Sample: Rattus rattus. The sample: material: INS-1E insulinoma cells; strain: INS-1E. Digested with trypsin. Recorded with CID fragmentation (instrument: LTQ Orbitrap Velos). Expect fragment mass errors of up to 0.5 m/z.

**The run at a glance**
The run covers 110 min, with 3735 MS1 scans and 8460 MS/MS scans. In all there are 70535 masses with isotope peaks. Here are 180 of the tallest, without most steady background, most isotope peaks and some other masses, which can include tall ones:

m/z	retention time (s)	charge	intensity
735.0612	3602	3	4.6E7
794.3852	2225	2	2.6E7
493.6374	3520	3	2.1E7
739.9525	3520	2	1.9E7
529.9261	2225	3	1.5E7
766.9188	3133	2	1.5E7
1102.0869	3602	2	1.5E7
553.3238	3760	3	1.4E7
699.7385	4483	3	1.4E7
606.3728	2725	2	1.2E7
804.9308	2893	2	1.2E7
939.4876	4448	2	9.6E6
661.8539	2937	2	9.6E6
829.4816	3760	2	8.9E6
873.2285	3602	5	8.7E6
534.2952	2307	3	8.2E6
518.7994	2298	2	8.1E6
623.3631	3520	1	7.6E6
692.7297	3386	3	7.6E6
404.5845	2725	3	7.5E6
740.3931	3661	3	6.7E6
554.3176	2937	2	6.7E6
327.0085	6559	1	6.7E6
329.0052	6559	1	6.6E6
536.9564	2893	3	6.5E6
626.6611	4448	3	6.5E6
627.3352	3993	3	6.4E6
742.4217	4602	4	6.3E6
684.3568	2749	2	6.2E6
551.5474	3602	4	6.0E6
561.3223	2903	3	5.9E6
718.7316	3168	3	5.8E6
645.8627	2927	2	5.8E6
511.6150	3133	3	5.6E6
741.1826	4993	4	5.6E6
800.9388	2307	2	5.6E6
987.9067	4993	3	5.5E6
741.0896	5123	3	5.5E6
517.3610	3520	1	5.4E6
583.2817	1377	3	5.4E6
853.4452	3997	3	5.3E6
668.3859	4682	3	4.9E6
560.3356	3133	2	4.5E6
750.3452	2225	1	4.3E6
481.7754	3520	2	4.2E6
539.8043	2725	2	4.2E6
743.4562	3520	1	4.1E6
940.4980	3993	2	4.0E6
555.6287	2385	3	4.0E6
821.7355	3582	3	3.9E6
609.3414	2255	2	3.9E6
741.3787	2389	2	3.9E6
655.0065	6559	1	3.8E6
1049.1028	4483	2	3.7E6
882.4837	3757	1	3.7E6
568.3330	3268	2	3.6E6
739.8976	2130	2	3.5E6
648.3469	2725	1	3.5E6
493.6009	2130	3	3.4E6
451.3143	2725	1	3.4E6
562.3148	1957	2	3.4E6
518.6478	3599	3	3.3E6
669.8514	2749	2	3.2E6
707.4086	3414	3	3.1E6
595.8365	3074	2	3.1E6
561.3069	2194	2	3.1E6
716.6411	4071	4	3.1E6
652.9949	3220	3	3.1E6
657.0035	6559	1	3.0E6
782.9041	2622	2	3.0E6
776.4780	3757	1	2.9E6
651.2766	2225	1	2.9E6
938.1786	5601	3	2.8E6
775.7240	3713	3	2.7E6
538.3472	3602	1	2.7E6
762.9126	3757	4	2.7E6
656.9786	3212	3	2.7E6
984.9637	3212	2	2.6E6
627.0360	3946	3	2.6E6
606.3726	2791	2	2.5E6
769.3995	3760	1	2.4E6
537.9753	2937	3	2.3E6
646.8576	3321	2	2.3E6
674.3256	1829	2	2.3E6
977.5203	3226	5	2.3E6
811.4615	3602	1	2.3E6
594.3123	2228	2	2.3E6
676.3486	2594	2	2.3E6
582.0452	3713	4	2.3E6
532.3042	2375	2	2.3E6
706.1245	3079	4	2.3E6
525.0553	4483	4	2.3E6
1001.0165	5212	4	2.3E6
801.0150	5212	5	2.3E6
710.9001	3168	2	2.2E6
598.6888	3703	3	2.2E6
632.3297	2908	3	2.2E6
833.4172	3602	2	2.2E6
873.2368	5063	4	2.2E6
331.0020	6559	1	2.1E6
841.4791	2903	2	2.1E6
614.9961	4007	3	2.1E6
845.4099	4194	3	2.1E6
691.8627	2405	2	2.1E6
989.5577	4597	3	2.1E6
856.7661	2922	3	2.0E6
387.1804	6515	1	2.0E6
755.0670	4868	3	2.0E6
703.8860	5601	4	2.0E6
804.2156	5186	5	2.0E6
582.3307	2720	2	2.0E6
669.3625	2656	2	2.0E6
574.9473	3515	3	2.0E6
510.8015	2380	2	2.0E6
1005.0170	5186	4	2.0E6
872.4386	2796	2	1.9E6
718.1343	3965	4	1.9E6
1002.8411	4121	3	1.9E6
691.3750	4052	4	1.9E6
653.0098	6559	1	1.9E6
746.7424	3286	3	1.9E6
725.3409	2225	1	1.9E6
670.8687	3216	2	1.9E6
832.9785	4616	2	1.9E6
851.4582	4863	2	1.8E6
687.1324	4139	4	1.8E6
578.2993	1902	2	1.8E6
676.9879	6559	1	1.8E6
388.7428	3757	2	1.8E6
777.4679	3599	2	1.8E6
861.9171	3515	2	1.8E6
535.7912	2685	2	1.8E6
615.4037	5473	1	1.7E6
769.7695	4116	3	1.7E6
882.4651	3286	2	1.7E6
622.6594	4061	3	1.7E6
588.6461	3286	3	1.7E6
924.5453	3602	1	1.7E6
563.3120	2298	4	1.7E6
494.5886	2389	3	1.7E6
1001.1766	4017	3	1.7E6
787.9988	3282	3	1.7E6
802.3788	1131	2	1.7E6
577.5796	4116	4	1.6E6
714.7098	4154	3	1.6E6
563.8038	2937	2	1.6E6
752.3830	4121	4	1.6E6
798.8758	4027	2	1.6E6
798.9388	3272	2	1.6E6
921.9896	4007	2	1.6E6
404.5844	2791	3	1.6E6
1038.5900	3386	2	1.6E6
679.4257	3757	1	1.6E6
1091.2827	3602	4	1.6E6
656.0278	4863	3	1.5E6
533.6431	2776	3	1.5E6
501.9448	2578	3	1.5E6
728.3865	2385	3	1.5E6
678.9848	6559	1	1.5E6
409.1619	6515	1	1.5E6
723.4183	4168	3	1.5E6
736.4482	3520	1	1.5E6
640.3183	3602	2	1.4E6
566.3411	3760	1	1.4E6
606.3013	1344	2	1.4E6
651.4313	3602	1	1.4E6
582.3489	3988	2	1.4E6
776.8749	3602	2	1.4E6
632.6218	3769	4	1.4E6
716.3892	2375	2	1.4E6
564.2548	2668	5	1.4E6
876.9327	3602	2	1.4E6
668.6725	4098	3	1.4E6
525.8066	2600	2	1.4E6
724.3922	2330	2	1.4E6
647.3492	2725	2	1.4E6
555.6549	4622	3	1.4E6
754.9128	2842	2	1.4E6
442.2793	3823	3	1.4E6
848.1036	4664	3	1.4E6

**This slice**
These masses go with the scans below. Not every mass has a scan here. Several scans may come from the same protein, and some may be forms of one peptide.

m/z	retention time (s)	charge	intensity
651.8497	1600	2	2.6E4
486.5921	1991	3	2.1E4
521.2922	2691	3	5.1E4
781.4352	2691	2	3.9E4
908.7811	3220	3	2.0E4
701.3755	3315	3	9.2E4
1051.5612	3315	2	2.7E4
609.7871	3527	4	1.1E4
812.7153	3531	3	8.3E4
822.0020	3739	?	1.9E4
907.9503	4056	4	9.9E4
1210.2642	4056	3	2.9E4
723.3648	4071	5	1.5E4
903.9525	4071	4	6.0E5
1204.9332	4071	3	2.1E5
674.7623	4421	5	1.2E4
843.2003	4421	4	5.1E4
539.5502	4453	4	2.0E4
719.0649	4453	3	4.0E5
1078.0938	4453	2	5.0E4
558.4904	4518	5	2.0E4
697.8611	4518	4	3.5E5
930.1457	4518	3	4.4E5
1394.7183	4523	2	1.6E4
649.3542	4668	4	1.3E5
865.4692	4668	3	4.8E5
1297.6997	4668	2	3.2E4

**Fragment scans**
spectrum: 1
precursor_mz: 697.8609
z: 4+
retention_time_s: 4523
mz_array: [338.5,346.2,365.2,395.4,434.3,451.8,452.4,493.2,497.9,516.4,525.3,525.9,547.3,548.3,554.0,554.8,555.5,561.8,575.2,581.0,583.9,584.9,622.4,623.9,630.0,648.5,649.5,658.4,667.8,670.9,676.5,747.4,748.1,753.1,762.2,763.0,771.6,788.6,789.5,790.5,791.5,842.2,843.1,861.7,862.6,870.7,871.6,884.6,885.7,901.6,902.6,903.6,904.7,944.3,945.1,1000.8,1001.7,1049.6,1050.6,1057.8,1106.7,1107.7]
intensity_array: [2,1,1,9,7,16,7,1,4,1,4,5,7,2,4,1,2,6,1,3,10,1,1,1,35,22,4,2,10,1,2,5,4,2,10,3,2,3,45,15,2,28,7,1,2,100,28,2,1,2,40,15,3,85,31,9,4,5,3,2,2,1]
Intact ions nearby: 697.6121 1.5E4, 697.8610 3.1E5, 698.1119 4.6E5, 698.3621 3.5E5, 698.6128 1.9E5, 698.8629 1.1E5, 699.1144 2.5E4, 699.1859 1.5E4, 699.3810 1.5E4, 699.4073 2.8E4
Matched peaks: 870.7 y16^2, 944.3 y17^2, 789.5 b4, 902.6 b5, 630.0 y17^3, 842.2 y15^2, 648.5 y12^2, 451.8 b5^2, 903.6 b5 13C, 790.5 b4 13C, 762.2 y14^2, 583.9 y11^2, 667.8 y18^3, 395.4 b4^2, 1000.8 y18^2, 547.3 b2, 434.3 b1, 1049.6 b6, 497.9 y9^2, 525.3 y4, 1050.6 b6 13C, 676.5 b3, 884.6 b5-H2O, 548.3 b2 13C, 885.7 b5-H2O 13C
Peptide call: (itraq8)-ELELLFGC(cam)QVEGDAAETPPRPR, firm, 99%

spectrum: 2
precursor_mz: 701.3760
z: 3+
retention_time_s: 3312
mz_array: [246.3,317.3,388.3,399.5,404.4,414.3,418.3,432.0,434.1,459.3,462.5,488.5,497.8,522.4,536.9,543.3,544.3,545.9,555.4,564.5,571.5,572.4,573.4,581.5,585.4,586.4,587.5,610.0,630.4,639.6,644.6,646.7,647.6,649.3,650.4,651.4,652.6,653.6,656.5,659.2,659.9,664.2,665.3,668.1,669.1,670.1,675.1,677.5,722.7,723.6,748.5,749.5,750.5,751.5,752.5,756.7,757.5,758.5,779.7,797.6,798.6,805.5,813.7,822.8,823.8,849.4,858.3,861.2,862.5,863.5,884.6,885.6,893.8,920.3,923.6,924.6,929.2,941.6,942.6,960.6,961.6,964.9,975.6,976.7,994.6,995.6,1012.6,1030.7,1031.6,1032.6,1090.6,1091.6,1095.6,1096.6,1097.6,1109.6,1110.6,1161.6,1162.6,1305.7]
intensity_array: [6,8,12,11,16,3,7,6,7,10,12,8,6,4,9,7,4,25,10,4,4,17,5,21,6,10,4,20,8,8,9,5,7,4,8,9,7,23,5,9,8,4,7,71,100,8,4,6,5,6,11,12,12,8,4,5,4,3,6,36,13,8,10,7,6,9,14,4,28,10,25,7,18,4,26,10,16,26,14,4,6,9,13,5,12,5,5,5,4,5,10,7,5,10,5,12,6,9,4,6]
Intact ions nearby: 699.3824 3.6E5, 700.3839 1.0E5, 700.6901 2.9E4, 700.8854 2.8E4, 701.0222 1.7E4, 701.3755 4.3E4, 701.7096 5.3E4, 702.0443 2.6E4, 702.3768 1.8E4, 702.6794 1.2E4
Matched peaks: 669.1 y15-H2O^2, 797.6 y8, 862.5 b7, 923.6 y10-H2O, 941.6 y10, 884.6 y9 or b17-H2O^2, 653.6 b12^2, 581.5 b10^2, 610.0 b11^2, 893.8 b17^2, 572.4 y6, 929.2 b18^2, 404.4 b1, 858.3 b16^2, 942.6 y10 13C, 798.6 y8 13C, 975.6 b8, 994.6 y11-H2O, 1109.6 y12-H2O, 388.3 y4, 462.5 y10-H2O^2, 748.5 b5, 399.5 y8^2, 813.7 b15-H2O^2, 924.6 y10-H2O 13C, 1090.6 b9, 555.4 y6-NH3 or y12-H2O^2, 459.3 y5, 863.5 b7 13C, 964.9 b19^2, 644.6 b12-H2O^2, 1161.6 b10, 317.3 y3, 805.5 b6, 1091.6 b9 13C, 677.5 b4, 1305.7 b12, 246.3 y2, 976.7 b8 13C, 1012.6 y11, 573.4 y6 13C, 564.5 y12^2, 1162.6 b10 13C
Peptide call: (itraq8)-VGSEAGGLDAGSPQLAAAAR, firm, 99%

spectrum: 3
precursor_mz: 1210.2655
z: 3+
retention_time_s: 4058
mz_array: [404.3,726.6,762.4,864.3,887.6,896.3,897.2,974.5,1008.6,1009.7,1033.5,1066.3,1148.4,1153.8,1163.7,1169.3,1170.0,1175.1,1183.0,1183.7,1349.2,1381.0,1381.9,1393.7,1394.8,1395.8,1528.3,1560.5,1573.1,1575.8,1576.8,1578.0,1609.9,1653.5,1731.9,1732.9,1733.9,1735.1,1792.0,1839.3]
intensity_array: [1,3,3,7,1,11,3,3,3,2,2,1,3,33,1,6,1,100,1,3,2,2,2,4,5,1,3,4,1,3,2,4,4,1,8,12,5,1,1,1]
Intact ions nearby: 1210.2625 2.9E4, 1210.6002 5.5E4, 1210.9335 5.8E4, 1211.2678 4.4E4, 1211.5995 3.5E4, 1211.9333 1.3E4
Matched peaks: 896.3 b13^2, 762.4 b4, 726.6 y7, 974.5 b15^2, 404.3 b1
Peptide call: (itraq8)-VNEDTM(ox)ELIRGPDGVC(cam)IPC(cam)QP(ox)GQPGQLVGR, speculative, 10% / (itraq8)-VNEDTM(ox)ELIRGP(ox)DGVC(cam)IPC(cam)QPGQPGQLVGR, speculative, 10% / (itraq8)-VNEDTM(ox)ELIRGPDGVC(cam)IP(ox)C(cam)QPGQPGQLVGR, speculative, 5%
Localization is not certain.

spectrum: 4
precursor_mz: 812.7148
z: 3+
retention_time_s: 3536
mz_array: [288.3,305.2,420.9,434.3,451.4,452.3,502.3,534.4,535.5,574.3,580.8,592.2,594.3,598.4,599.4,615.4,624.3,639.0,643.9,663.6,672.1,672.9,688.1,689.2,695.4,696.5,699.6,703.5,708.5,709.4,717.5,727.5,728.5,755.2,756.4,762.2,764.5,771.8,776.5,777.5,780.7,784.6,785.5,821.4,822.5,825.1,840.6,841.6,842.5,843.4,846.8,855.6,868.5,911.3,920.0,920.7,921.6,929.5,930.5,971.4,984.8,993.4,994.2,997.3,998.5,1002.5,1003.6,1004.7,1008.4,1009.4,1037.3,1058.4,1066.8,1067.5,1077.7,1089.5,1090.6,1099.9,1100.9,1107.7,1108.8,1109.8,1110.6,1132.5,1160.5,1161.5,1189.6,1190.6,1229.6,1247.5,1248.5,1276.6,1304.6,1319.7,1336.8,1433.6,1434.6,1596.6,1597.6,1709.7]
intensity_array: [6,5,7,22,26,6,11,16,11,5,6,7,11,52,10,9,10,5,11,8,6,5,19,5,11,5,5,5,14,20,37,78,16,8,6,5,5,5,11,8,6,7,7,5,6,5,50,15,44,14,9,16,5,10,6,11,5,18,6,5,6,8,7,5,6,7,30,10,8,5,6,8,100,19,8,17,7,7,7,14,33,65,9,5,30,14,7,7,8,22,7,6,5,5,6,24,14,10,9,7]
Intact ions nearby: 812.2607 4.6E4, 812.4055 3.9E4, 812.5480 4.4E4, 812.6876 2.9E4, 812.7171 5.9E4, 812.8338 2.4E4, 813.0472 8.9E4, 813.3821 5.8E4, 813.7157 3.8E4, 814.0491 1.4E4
Matched peaks: 727.5 y3, 598.4 y2, 840.6 y4, 842.5 b4, 717.5 b10^2, 1003.6 y5, 1160.5 b7, 451.4 y1, 1433.6 b10, 1247.5 b8, 434.3 b1, 709.4 y3-H2O, 929.5 b5, 1089.5 b6, 855.6 b12^2, 728.5 y3 13C, 841.6 y4 13C, 1434.6 b10 13C, 1161.5 b7 13C, 843.4 b4 13C, 708.5 b10-H2O^2, 695.4 b3, 502.3 y5^2, 643.9 b9-H2O^2, 594.3 b2, 1004.7 y5 13C, 599.4 y2 13C, 624.3 b8^2, 1596.6 b11, 1597.6 b11 13C, 615.4 b8-H2O^2, 1229.6 b8-H2O, 1248.5 b8 13C, 420.9 y4^2, 1189.6 y7, 1090.6 b6 13C, 1190.6 y7 13C, 1709.7 b12, 822.5 y4-H2O, 452.3 y1 13C, 580.8 b7^2, 930.5 b5 13C, 920.0 b13^2, 639.0 y8^2, 696.5 b3 13C, 1304.6 b9
Peptide call: (itraq8)-EC(cam)TFSC(cam)ASGEYLEM(ox)K(itraq8), firm, 99%

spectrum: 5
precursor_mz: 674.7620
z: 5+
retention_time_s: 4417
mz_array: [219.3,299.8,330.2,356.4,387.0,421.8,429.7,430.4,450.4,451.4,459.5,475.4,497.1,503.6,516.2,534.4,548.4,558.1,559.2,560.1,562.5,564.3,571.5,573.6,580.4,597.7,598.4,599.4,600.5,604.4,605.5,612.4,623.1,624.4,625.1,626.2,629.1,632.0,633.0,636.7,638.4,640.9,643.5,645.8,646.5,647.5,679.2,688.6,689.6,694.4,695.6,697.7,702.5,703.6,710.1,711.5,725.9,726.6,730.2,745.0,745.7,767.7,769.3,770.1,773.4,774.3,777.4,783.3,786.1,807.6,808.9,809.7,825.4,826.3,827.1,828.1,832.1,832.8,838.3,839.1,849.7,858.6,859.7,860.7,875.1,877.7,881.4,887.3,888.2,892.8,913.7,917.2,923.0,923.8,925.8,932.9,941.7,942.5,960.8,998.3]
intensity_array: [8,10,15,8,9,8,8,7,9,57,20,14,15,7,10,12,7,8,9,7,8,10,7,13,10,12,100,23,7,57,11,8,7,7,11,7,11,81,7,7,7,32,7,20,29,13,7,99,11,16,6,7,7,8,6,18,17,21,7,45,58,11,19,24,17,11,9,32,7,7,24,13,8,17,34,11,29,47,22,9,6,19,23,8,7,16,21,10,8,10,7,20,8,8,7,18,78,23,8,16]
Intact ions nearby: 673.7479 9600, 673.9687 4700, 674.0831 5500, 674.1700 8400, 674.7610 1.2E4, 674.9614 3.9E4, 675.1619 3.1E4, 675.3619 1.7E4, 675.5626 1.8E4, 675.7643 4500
Matched peaks: 598.4 y2, 688.6 b7^2, 632.0 b6^2, 941.7 y14^2, 604.4 b3, 451.4 y1, 745.0 b8^2, 827.1 y11^2, 859.7 b11^2, 599.4 y2 13C, 917.2 b12^2, 858.6 y4, 711.5 y3, 877.7 y12^2, 998.3 y15^2, 475.4 b2, 605.5 b3 13C, 580.4 y2-H2O, 960.8 b13^2
Peptide call: (itraq8)-GLEPEK(itraq8)IIGATDSC(cam)GDLM(ox)FLM(ox)K(itraq8), firm, 99%

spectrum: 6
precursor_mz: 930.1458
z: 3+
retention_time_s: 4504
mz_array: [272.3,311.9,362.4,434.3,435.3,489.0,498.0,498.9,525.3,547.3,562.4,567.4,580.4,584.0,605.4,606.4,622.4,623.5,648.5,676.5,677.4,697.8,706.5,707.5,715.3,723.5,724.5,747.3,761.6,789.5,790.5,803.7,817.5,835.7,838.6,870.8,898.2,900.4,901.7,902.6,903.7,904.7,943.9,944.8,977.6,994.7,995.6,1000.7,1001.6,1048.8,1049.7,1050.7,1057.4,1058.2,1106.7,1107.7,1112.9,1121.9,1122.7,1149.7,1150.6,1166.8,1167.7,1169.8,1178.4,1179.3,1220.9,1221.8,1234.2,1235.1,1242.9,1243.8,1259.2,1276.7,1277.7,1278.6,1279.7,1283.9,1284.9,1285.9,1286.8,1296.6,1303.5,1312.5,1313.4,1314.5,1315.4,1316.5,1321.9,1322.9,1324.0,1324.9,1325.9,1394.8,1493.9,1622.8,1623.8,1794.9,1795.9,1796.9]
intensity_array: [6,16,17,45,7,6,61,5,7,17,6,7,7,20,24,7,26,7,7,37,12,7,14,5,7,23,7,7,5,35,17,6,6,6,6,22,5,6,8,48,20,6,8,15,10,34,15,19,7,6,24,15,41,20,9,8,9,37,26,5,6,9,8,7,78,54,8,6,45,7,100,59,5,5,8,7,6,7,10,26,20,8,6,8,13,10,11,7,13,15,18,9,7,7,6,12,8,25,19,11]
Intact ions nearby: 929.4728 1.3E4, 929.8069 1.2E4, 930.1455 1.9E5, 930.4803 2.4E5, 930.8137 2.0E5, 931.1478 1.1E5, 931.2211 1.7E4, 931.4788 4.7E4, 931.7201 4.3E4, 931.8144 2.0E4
The same neutral mass as scan 1, at another charge and at about the same time. Recurring here: scan 1's b4, b5, b6, y9^2, y11^2, y16^2, y17^2 and y18^2.
Matched peaks: 1178.4 y21^2, 498.0 y9^2, 902.6 b5, 434.3 b1, 1057.4 y19^2, 676.5 b3, 1121.9 y20^2, 789.5 b4, 994.7 y9, 622.4 y5, 1794.9 b13, 1049.7 b6, 605.4 y5-NH3, 723.5 y6, 870.8 y16^2, 584.0 y11^2, 903.7 b5 13C, 1795.9 b13 13C, 1000.7 y18^2, 547.3 b2, 790.5 b4 13C, 362.4 y6^2, 311.9 y5^2, 1050.7 b6 13C, 995.6 y9 13C, 706.5 y6-NH3, 677.4 b3 13C, 1622.8 b11, 977.6 y9-NH3, 1106.7 b7, 1112.9 y20-H2O^2, 1166.8 y11, 1167.7 y11 13C, 943.9 y17^2, 1107.7 b7 13C, 1277.7 y12-H2O, 1623.8 b11 13C, 623.5 y5 13C, 1278.6 y12-H2O 13C, 724.5 y6 13C, 435.3 b1 13C, 606.4 y5-NH3 13C, 272.3 y2, 1493.9 b10, 898.2 b13^2, 1149.7 y11-NH3, 761.6 a4, 1259.2 b20^2, 707.5 y6-NH3 13C
Peptide call: (itraq8)-ELELLFGC(cam)QVEGDAAETPPRPR, firm, 99%

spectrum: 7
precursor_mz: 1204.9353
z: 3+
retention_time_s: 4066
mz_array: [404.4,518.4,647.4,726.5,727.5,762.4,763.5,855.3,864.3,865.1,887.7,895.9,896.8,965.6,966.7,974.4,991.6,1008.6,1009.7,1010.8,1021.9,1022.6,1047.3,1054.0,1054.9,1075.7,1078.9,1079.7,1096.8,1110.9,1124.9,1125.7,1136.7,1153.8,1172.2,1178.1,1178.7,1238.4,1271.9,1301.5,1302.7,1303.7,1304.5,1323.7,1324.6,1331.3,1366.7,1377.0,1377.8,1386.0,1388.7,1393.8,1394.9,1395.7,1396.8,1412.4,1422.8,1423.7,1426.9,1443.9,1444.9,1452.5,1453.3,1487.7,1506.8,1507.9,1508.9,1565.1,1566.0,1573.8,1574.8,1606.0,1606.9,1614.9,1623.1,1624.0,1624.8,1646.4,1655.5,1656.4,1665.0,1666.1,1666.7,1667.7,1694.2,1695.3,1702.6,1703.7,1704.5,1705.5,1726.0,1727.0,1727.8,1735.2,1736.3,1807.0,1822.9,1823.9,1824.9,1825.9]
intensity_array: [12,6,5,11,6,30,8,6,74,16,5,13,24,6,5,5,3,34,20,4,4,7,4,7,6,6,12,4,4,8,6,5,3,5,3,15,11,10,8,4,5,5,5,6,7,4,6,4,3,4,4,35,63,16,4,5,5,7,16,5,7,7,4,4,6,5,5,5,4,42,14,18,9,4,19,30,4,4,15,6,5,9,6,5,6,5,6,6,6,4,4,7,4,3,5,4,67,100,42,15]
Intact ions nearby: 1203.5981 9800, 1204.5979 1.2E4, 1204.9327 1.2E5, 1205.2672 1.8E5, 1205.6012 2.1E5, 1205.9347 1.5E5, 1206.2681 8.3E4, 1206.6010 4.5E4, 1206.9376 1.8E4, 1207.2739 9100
Matched peaks: 1822.9 y17, 1393.8 y13, 1008.6 y10, 762.4 b4, 1009.7 y10 13C, 895.9 b13^2, 404.4 b1, 726.5 y7, 1110.9 b17^2, 763.5 b4 13C, 1054.0 b16^2, 727.5 y7 13C, 1506.8 y14, 518.4 b2, 1507.9 y14 13C, 647.4 b3, 1136.7 y11, 991.6 y10-NH3
Peptide call: (itraq8)-VNEDTM(ox)ELIRGPDGVC(cam)IPC(cam)QPGQPGQLVGR, good, 90%

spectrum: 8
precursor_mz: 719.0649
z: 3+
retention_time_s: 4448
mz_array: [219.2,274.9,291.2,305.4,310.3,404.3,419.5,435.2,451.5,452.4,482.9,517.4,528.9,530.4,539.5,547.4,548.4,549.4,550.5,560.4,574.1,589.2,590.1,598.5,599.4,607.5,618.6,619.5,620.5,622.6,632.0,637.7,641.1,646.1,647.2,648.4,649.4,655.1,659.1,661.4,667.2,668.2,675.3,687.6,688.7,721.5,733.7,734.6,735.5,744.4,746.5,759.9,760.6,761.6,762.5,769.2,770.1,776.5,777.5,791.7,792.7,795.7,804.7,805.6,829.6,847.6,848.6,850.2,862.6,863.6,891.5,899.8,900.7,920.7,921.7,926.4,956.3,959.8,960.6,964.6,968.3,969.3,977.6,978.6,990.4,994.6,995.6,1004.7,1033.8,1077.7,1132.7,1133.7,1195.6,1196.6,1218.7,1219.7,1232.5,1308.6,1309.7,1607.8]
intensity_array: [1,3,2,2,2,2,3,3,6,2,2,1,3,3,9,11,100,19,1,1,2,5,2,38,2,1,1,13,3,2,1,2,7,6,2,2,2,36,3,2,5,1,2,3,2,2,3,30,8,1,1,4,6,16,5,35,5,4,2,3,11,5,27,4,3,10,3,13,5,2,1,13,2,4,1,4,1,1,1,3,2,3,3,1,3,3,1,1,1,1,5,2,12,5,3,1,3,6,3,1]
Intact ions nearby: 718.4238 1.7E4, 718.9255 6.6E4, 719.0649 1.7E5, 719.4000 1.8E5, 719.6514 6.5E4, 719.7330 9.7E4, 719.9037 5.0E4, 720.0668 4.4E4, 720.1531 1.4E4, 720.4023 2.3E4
Matched peaks: 548.4 y2, 598.5 b7^2, 655.1 b8^2, 769.2 b10^2, 734.6 y4, 804.7 b11^2, 549.4 y2 13C, 761.6 b4, 619.5 y3, 1195.6 b7, 547.4 b2, 847.6 y5, 735.5 y4 13C, 1308.6 b8, 451.5 y1, 862.6 b5, 762.5 b4 13C, 1196.6 b7 13C, 829.6 y5-H2O, 848.6 y5 13C, 419.5 b1, 977.6 b6, 1309.7 b8 13C, 648.4 b3, 452.4 y1 13C, 863.6 b5 13C, 978.6 b6 13C
Peptide call: (itraq8)-NQTLTDW(diox)LLDAPK(itraq8), good, 90%

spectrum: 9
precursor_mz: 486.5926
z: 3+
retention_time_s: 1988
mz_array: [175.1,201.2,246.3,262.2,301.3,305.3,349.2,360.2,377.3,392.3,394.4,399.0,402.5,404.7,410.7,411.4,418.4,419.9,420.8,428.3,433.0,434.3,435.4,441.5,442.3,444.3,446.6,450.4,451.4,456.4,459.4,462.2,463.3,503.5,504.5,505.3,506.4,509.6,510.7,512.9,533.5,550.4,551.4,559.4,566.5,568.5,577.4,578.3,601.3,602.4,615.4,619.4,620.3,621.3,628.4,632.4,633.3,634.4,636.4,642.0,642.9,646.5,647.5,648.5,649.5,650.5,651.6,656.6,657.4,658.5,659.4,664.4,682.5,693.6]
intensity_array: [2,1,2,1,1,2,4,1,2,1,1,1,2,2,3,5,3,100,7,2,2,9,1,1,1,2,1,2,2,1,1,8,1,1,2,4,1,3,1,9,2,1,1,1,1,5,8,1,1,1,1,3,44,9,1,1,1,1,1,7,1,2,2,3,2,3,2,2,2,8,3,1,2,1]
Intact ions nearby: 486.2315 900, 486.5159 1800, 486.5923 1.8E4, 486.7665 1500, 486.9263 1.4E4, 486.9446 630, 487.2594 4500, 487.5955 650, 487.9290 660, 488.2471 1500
Matched peaks: 419.9 y7^2, 620.3 b3, 434.3 b1, 621.3 b3 13C, 512.9 y9^2, 462.2 y4, 349.2 y3, 505.3 b2, 657.4 y6-H2O, 463.3 y4 13C, 435.4 b1 13C, 506.4 b2 13C
Peptide call: (itraq8)-EADYGRLSSR, good, 95%

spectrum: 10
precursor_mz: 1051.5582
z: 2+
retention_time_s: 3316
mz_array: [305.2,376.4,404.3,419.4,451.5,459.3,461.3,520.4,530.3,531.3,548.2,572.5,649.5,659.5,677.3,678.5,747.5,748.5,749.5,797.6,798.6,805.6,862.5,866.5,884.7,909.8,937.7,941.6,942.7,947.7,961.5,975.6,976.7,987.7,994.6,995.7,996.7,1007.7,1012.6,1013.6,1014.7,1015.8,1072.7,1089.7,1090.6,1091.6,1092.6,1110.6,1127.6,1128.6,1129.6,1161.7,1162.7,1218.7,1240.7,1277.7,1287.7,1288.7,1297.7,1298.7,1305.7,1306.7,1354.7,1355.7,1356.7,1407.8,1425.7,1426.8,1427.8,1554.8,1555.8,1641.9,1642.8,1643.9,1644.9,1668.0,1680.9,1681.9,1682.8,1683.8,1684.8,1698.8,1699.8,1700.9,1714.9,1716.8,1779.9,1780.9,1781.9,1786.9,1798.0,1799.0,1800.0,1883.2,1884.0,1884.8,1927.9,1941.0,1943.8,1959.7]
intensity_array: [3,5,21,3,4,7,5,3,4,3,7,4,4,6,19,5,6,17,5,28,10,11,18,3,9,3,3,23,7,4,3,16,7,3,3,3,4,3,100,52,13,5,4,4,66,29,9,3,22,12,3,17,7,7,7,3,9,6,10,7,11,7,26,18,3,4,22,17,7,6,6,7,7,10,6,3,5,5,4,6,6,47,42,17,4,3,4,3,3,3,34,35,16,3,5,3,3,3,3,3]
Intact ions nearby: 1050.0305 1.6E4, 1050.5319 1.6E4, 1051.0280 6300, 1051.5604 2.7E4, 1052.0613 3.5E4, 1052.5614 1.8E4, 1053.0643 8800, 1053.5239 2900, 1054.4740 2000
The same neutral mass as scan 2, at another charge and at about the same time. Recurring here: scan 2's b9, b10, b12, y5, y6, y8, y10 and y11.
Matched peaks: 1012.6 y11, 1090.6 b9, 1013.6 y11 13C, 1698.8 y19, 1699.8 y19 13C, 1091.6 b9 13C, 797.6 y8, 1354.7 y15, 941.6 y10, 1425.7 y16, 1127.6 y12, 404.3 b1, 677.3 b4, 1355.7 y15 13C, 862.5 b7, 748.5 b5, 1426.8 y16 13C, 1161.7 b10, 975.6 b8, 1128.6 y12 13C, 1305.7 b12, 805.6 b6, 1643.9 b15, 1297.7 y14, 798.6 y8 13C, 1287.7 b12-H2O, 884.7 y9, 1642.8 y18 13C, 1298.7 y14 13C, 1641.9 y18, 976.7 b8 13C, 1240.7 y13, 942.7 y10 13C, 1306.7 b12 13C, 1162.7 b10 13C, 459.3 y5, 1218.7 b11, 1554.8 y17, 659.5 b4-H2O, 1288.7 b12-H2O 13C, 1555.8 y17 13C, 1644.9 b15 13C, 678.5 b4 13C, 376.4 a1, 461.3 b2, 749.5 b5 13C, 1680.9 y19-H2O, 947.7 a8, 1714.9 b16, 530.3 b3-H2O, 1407.8 y16-H2O, 1072.7 b9-H2O, 572.5 y6, 994.6 y11-H2O, 1110.6 y12-NH3, 1277.7 a12, 866.5 y9-H2O, 520.4 a3
Peptide call: (itraq8)-VGSEAGGLDAGSPQLAAAAR, firm, 99%

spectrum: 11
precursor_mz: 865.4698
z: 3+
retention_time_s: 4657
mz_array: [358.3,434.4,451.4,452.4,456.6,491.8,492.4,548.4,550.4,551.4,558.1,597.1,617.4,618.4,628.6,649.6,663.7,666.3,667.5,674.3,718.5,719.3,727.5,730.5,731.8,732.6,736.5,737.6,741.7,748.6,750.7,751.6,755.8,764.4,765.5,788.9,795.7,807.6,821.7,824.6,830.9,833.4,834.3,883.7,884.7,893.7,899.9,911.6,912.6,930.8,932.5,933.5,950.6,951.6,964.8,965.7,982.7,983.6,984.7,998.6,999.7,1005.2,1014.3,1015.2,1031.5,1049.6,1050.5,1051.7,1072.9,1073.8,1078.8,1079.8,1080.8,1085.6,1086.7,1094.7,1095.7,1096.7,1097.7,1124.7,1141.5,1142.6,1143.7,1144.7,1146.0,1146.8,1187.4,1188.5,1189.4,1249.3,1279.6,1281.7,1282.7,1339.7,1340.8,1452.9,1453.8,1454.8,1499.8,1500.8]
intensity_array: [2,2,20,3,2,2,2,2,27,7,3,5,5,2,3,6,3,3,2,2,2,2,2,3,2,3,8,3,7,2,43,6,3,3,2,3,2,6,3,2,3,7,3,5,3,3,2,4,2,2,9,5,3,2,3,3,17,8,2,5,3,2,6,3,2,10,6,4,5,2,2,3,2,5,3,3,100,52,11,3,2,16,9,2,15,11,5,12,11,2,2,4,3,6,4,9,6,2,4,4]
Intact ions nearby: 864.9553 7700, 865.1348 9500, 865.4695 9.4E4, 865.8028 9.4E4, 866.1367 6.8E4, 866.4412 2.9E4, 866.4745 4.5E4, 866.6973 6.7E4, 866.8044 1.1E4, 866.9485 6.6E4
Matched peaks: 1095.7 b7, 1096.7 b7 13C, 750.7 y11^2, 550.4 y2, 451.4 y1, 982.7 b6, 1142.6 y8, 1143.7 y8 13C, 1452.9 b10, 736.5 y4, 983.6 b6 13C, 551.4 y2 13C, 649.6 y3, 1339.7 b9, 1453.8 b10 13C, 998.6 y6, 1085.6 y7, 883.7 y5, 911.6 b5, 1499.8 y11, 1340.8 b9 13C, 1500.8 y11 13C, 1086.7 y7 13C, 737.6 y4 13C, 1124.7 y8-H2O, 628.6 y9^2, 452.4 y1 13C, 884.7 y5 13C, 999.7 y6 13C, 748.6 b4, 912.6 b5 13C
Peptide call: (itraq8)-ELNSYAIPFLGSDM(ox)SVVK(itraq8), firm, 99%

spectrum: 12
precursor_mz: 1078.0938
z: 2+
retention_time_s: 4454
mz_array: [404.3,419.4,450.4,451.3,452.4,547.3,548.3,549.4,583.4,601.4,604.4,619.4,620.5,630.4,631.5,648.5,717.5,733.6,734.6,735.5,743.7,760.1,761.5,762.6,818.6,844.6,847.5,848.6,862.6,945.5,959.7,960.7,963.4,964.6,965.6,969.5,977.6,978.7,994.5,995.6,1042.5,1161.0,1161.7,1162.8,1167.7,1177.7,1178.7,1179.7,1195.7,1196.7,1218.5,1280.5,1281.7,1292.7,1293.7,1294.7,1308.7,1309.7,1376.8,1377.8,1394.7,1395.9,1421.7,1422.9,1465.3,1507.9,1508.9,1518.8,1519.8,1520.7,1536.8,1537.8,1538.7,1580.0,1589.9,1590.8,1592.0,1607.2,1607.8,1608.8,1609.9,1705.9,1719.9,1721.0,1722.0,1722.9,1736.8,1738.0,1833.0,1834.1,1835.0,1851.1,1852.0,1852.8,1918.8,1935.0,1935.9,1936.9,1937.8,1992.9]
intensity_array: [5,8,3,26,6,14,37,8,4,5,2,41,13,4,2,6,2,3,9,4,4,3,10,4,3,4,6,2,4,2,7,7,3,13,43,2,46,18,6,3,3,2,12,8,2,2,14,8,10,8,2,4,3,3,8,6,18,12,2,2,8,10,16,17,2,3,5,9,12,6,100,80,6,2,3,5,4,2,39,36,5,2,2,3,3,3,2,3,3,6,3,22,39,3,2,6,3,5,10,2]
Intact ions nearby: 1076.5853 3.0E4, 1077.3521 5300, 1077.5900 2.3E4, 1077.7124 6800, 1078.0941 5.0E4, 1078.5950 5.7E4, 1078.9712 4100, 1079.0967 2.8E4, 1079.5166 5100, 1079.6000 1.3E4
The same neutral mass as scan 8, at another charge and at about the same time. The peaks in common include scan 8's b6, b7, b8, y1, y2, y3, y4 and y5.
Matched peaks: 1536.8 b10, 1537.8 b10 13C, 977.6 b6, 619.4 y3, 1607.8 b11, 548.3 y2, 451.3 y1, 978.7 b6 13C, 1308.7 b8, 1422.9 b9 13C, 1421.7 b9, 547.3 b2, 1178.7 y7, 620.5 y3 13C, 1309.7 b8 13C, 1161.7 y7-NH3, 1519.8 b10-NH3, 761.5 b4, 1195.7 b7, 734.6 y4, 1518.8 b10-H2O, 1179.7 y7 13C, 1293.7 y8, 1196.7 b7 13C, 1394.7 y9, 549.4 y2 13C, 419.4 b1, 1162.8 y7-NH3 13C, 960.7 y6, 1294.7 y8 13C, 847.5 y5, 648.5 b3, 452.4 y1 13C, 1520.7 b10-NH3 13C, 601.4 y3-H2O, 630.4 b3-H2O, 844.6 b5-H2O, 762.6 b4 13C, 735.5 y4 13C, 862.6 b5, 1507.9 y10, 1738.0 y12 13C, 1589.9 b11-H2O, 1721.0 y12-NH3 13C, 1736.8 y12, 1376.8 y9-H2O, 1177.7 b7-H2O, 717.5 y4-NH3, 631.5 b3-H2O 13C, 1719.9 y12-NH3, 848.6 y5 13C
Peptide call: (itraq8)-NQTLTDW(diox)LLDAPK(itraq8), good, 90%

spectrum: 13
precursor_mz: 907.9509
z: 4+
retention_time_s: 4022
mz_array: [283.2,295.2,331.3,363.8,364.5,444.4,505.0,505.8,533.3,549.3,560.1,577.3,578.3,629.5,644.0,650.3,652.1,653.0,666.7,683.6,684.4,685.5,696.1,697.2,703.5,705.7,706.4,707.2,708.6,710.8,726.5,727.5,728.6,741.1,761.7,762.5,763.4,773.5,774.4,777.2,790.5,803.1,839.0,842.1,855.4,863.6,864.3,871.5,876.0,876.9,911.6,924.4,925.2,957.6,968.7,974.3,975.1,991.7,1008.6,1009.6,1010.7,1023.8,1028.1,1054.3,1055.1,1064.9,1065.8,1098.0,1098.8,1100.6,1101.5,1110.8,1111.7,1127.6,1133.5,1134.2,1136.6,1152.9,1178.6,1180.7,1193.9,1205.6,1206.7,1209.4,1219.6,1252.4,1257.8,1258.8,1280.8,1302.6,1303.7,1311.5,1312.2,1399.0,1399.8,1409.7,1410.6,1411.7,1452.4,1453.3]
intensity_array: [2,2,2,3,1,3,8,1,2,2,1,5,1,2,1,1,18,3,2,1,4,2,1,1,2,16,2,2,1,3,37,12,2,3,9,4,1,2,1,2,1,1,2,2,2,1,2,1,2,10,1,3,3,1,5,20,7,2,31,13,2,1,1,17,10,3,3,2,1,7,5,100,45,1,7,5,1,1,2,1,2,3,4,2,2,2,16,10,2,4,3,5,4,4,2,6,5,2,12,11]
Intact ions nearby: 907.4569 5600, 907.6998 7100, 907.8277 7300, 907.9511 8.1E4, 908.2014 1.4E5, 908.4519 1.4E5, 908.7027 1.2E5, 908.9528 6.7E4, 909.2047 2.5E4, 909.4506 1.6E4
Relative to scan 7, the neutral mass is about 15.99 Da heavier. Shared peaks include that scan's b16^2, b17^2, y7 and y10. Moved by the same mass: scan 7's y13 to 1409.7.
Matched peaks: 1110.8 b17^2, 726.5 y7, 1008.6 y10, 974.3 b15^2, 1054.3 b16^2, 705.7 y13^2, 1009.6 y10 13C, 727.5 y7 13C, 1452.4 b23^2, 761.7 b10^2, 505.0 y10^2, 1409.7 y13, 1410.6 y13 13C, 1311.5 b20^2, 363.8 y7^2, 444.4 y4
Peptide call: (itraq8)-VNEDTM(ox)ELIRGPDGVC(cam)IP(ox)C(cam)QPGQPGQLVGR, fair, 70%

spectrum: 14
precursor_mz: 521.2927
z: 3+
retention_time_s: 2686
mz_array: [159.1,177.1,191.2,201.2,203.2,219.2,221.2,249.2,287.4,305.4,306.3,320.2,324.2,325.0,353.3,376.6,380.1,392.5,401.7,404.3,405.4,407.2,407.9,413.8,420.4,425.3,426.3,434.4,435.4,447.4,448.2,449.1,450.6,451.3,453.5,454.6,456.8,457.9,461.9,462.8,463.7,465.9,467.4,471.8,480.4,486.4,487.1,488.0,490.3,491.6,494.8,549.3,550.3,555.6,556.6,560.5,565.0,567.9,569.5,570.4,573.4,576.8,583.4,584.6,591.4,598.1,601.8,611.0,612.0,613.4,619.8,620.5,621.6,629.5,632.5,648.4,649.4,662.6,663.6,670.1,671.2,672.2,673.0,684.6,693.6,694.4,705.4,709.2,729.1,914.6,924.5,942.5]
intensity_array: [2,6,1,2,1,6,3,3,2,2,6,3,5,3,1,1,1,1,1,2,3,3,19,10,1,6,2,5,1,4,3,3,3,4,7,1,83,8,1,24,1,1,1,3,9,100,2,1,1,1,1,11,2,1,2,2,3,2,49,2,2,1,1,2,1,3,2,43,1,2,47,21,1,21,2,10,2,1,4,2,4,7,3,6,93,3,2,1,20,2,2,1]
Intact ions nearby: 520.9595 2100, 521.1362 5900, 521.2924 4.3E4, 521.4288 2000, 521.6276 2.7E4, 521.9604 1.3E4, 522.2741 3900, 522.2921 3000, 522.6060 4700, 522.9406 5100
Matched peaks: 693.6 b7^2, 569.5 b5^2, 619.8 b6^2, 611.0 b6-H2O^2, 729.1 b8^2, 549.3 b2, 648.4 b3, 425.3 y4, 306.3 y3-H2O, 177.1 y2, 324.2 y3, 434.4 b1, 407.2 y4-H2O, 565.0 y8^2, 159.1 y2-H2O, 550.3 b2 13C, 649.4 b3 13C, 426.3 y4 13C, 435.4 b1 13C
Peptide call: (itraq8)-EDVGK(itraq8)TFAS, firm, 99%

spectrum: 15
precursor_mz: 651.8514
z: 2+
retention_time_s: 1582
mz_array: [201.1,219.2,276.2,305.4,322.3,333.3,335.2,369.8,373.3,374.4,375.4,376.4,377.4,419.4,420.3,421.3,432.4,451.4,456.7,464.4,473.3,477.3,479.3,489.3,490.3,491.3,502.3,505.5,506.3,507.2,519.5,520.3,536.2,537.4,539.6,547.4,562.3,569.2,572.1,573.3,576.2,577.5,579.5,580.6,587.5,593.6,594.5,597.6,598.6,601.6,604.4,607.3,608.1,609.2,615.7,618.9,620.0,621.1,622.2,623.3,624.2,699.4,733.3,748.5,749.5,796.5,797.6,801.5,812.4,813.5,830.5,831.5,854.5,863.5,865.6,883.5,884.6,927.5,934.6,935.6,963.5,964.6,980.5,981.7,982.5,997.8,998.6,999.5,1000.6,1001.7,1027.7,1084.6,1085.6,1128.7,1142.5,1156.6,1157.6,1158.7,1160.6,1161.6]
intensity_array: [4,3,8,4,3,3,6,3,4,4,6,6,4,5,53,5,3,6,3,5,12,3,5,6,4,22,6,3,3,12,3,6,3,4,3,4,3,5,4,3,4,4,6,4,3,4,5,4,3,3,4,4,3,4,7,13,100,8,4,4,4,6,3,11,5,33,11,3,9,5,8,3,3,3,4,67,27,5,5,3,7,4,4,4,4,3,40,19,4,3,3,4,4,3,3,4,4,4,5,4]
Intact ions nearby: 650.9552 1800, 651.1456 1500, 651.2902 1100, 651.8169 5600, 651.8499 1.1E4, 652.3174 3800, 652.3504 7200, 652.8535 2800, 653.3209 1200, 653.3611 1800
Matched peaks: 883.5 y9, 420.3 b1, 796.5 y8, 884.6 y9 13C, 507.2 b2, 473.3 y5, 797.6 y8 13C, 812.4 b5-H2O, 830.5 b5, 489.3 b2-H2O, 699.4 y7, 813.5 b5-H2O 13C, 479.3 a2, 421.3 b1 13C, 604.4 b3, 831.5 b5 13C, 1128.7 b9
Peptide call: (itraq8)-DSPPEVAGAR, firm, 98%

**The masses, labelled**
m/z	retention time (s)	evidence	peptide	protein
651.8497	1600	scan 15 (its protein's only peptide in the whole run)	(itraq8)-DSPPEVAGAR	Rars2 (rests on one peptide)
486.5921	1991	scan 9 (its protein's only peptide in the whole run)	(itraq8)-EADYGRLSSR	Golm2 (rests on one peptide)
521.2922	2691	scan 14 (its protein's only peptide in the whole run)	(itraq8)-EDVGK(itraq8)TFAS	Rer1 (rests on one peptide)
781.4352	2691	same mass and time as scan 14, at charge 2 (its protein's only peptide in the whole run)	(itraq8)-EDVGK(itraq8)TFAS	Rer1 (rests on one peptide)
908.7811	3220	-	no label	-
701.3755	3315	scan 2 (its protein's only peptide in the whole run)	(itraq8)-VGSEAGGLDAGSPQLAAAAR	Mtrf1l (rests on one peptide)
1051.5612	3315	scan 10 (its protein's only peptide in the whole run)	(itraq8)-VGSEAGGLDAGSPQLAAAAR	Mtrf1l (rests on one peptide)
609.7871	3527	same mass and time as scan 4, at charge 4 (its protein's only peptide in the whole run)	(itraq8)-EC(cam)TFSC(cam)ASGEYLEM(ox)K(itraq8)	Elapor2 (rests on one peptide)
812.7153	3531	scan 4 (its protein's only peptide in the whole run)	(itraq8)-EC(cam)TFSC(cam)ASGEYLEM(ox)K(itraq8)	Elapor2 (rests on one peptide)
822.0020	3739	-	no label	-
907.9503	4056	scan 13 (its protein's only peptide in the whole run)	(itraq8)-VNEDTM(ox)ELIRGPDGVC(cam)IP(ox)C(cam)QPGQPGQLVGR (uncertain)	Slc27a4, if the peptide is right (rests on one peptide)
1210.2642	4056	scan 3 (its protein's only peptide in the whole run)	(itraq8)-VNEDTM(ox)ELIRGPDGVC(cam)IPC(cam)QP(ox)GQPGQLVGR (only a guess)	Slc27a4, if the peptide is right (rests on one peptide)
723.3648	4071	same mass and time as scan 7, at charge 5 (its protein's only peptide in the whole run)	(itraq8)-VNEDTM(ox)ELIRGPDGVC(cam)IPC(cam)QPGQPGQLVGR	Slc27a4 (rests on one peptide)
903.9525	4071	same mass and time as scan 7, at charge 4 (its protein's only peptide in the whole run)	(itraq8)-VNEDTM(ox)ELIRGPDGVC(cam)IPC(cam)QPGQPGQLVGR	Slc27a4 (rests on one peptide)
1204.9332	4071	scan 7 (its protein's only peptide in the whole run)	(itraq8)-VNEDTM(ox)ELIRGPDGVC(cam)IPC(cam)QPGQPGQLVGR	Slc27a4 (rests on one peptide)
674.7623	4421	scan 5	(itraq8)-GLEPEK(itraq8)IIGATDSC(cam)GDLM(ox)FLM(ox)K(itraq8)	Cbx5
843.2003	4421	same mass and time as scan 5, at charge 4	(itraq8)-GLEPEK(itraq8)IIGATDSC(cam)GDLM(ox)FLM(ox)K(itraq8)	Cbx5
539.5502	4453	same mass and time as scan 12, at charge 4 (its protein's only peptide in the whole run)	(itraq8)-NQTLTDW(diox)LLDAPK(itraq8)	Synj1 (rests on one peptide)
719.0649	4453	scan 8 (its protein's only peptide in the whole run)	(itraq8)-NQTLTDW(diox)LLDAPK(itraq8)	Synj1 (rests on one peptide)
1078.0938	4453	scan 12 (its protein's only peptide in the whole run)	(itraq8)-NQTLTDW(diox)LLDAPK(itraq8)	Synj1 (rests on one peptide)
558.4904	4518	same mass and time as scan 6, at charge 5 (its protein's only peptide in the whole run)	(itraq8)-ELELLFGC(cam)QVEGDAAETPPRPR	Map2k1 (rests on one peptide)
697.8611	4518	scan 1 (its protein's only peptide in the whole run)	(itraq8)-ELELLFGC(cam)QVEGDAAETPPRPR	Map2k1 (rests on one peptide)
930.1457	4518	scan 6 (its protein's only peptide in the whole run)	(itraq8)-ELELLFGC(cam)QVEGDAAETPPRPR	Map2k1 (rests on one peptide)
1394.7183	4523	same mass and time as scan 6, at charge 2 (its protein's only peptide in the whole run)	(itraq8)-ELELLFGC(cam)QVEGDAAETPPRPR	Map2k1 (rests on one peptide)
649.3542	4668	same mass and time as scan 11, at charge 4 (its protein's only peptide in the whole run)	(itraq8)-ELNSYAIPFLGSDM(ox)SVVK(itraq8)	Sccpdh (rests on one peptide)
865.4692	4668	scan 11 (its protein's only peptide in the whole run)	(itraq8)-ELNSYAIPFLGSDM(ox)SVVK(itraq8)	Sccpdh (rests on one peptide)
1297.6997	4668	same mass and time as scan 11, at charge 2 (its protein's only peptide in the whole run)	(itraq8)-ELNSYAIPFLGSDM(ox)SVVK(itraq8)	Sccpdh (rests on one peptide)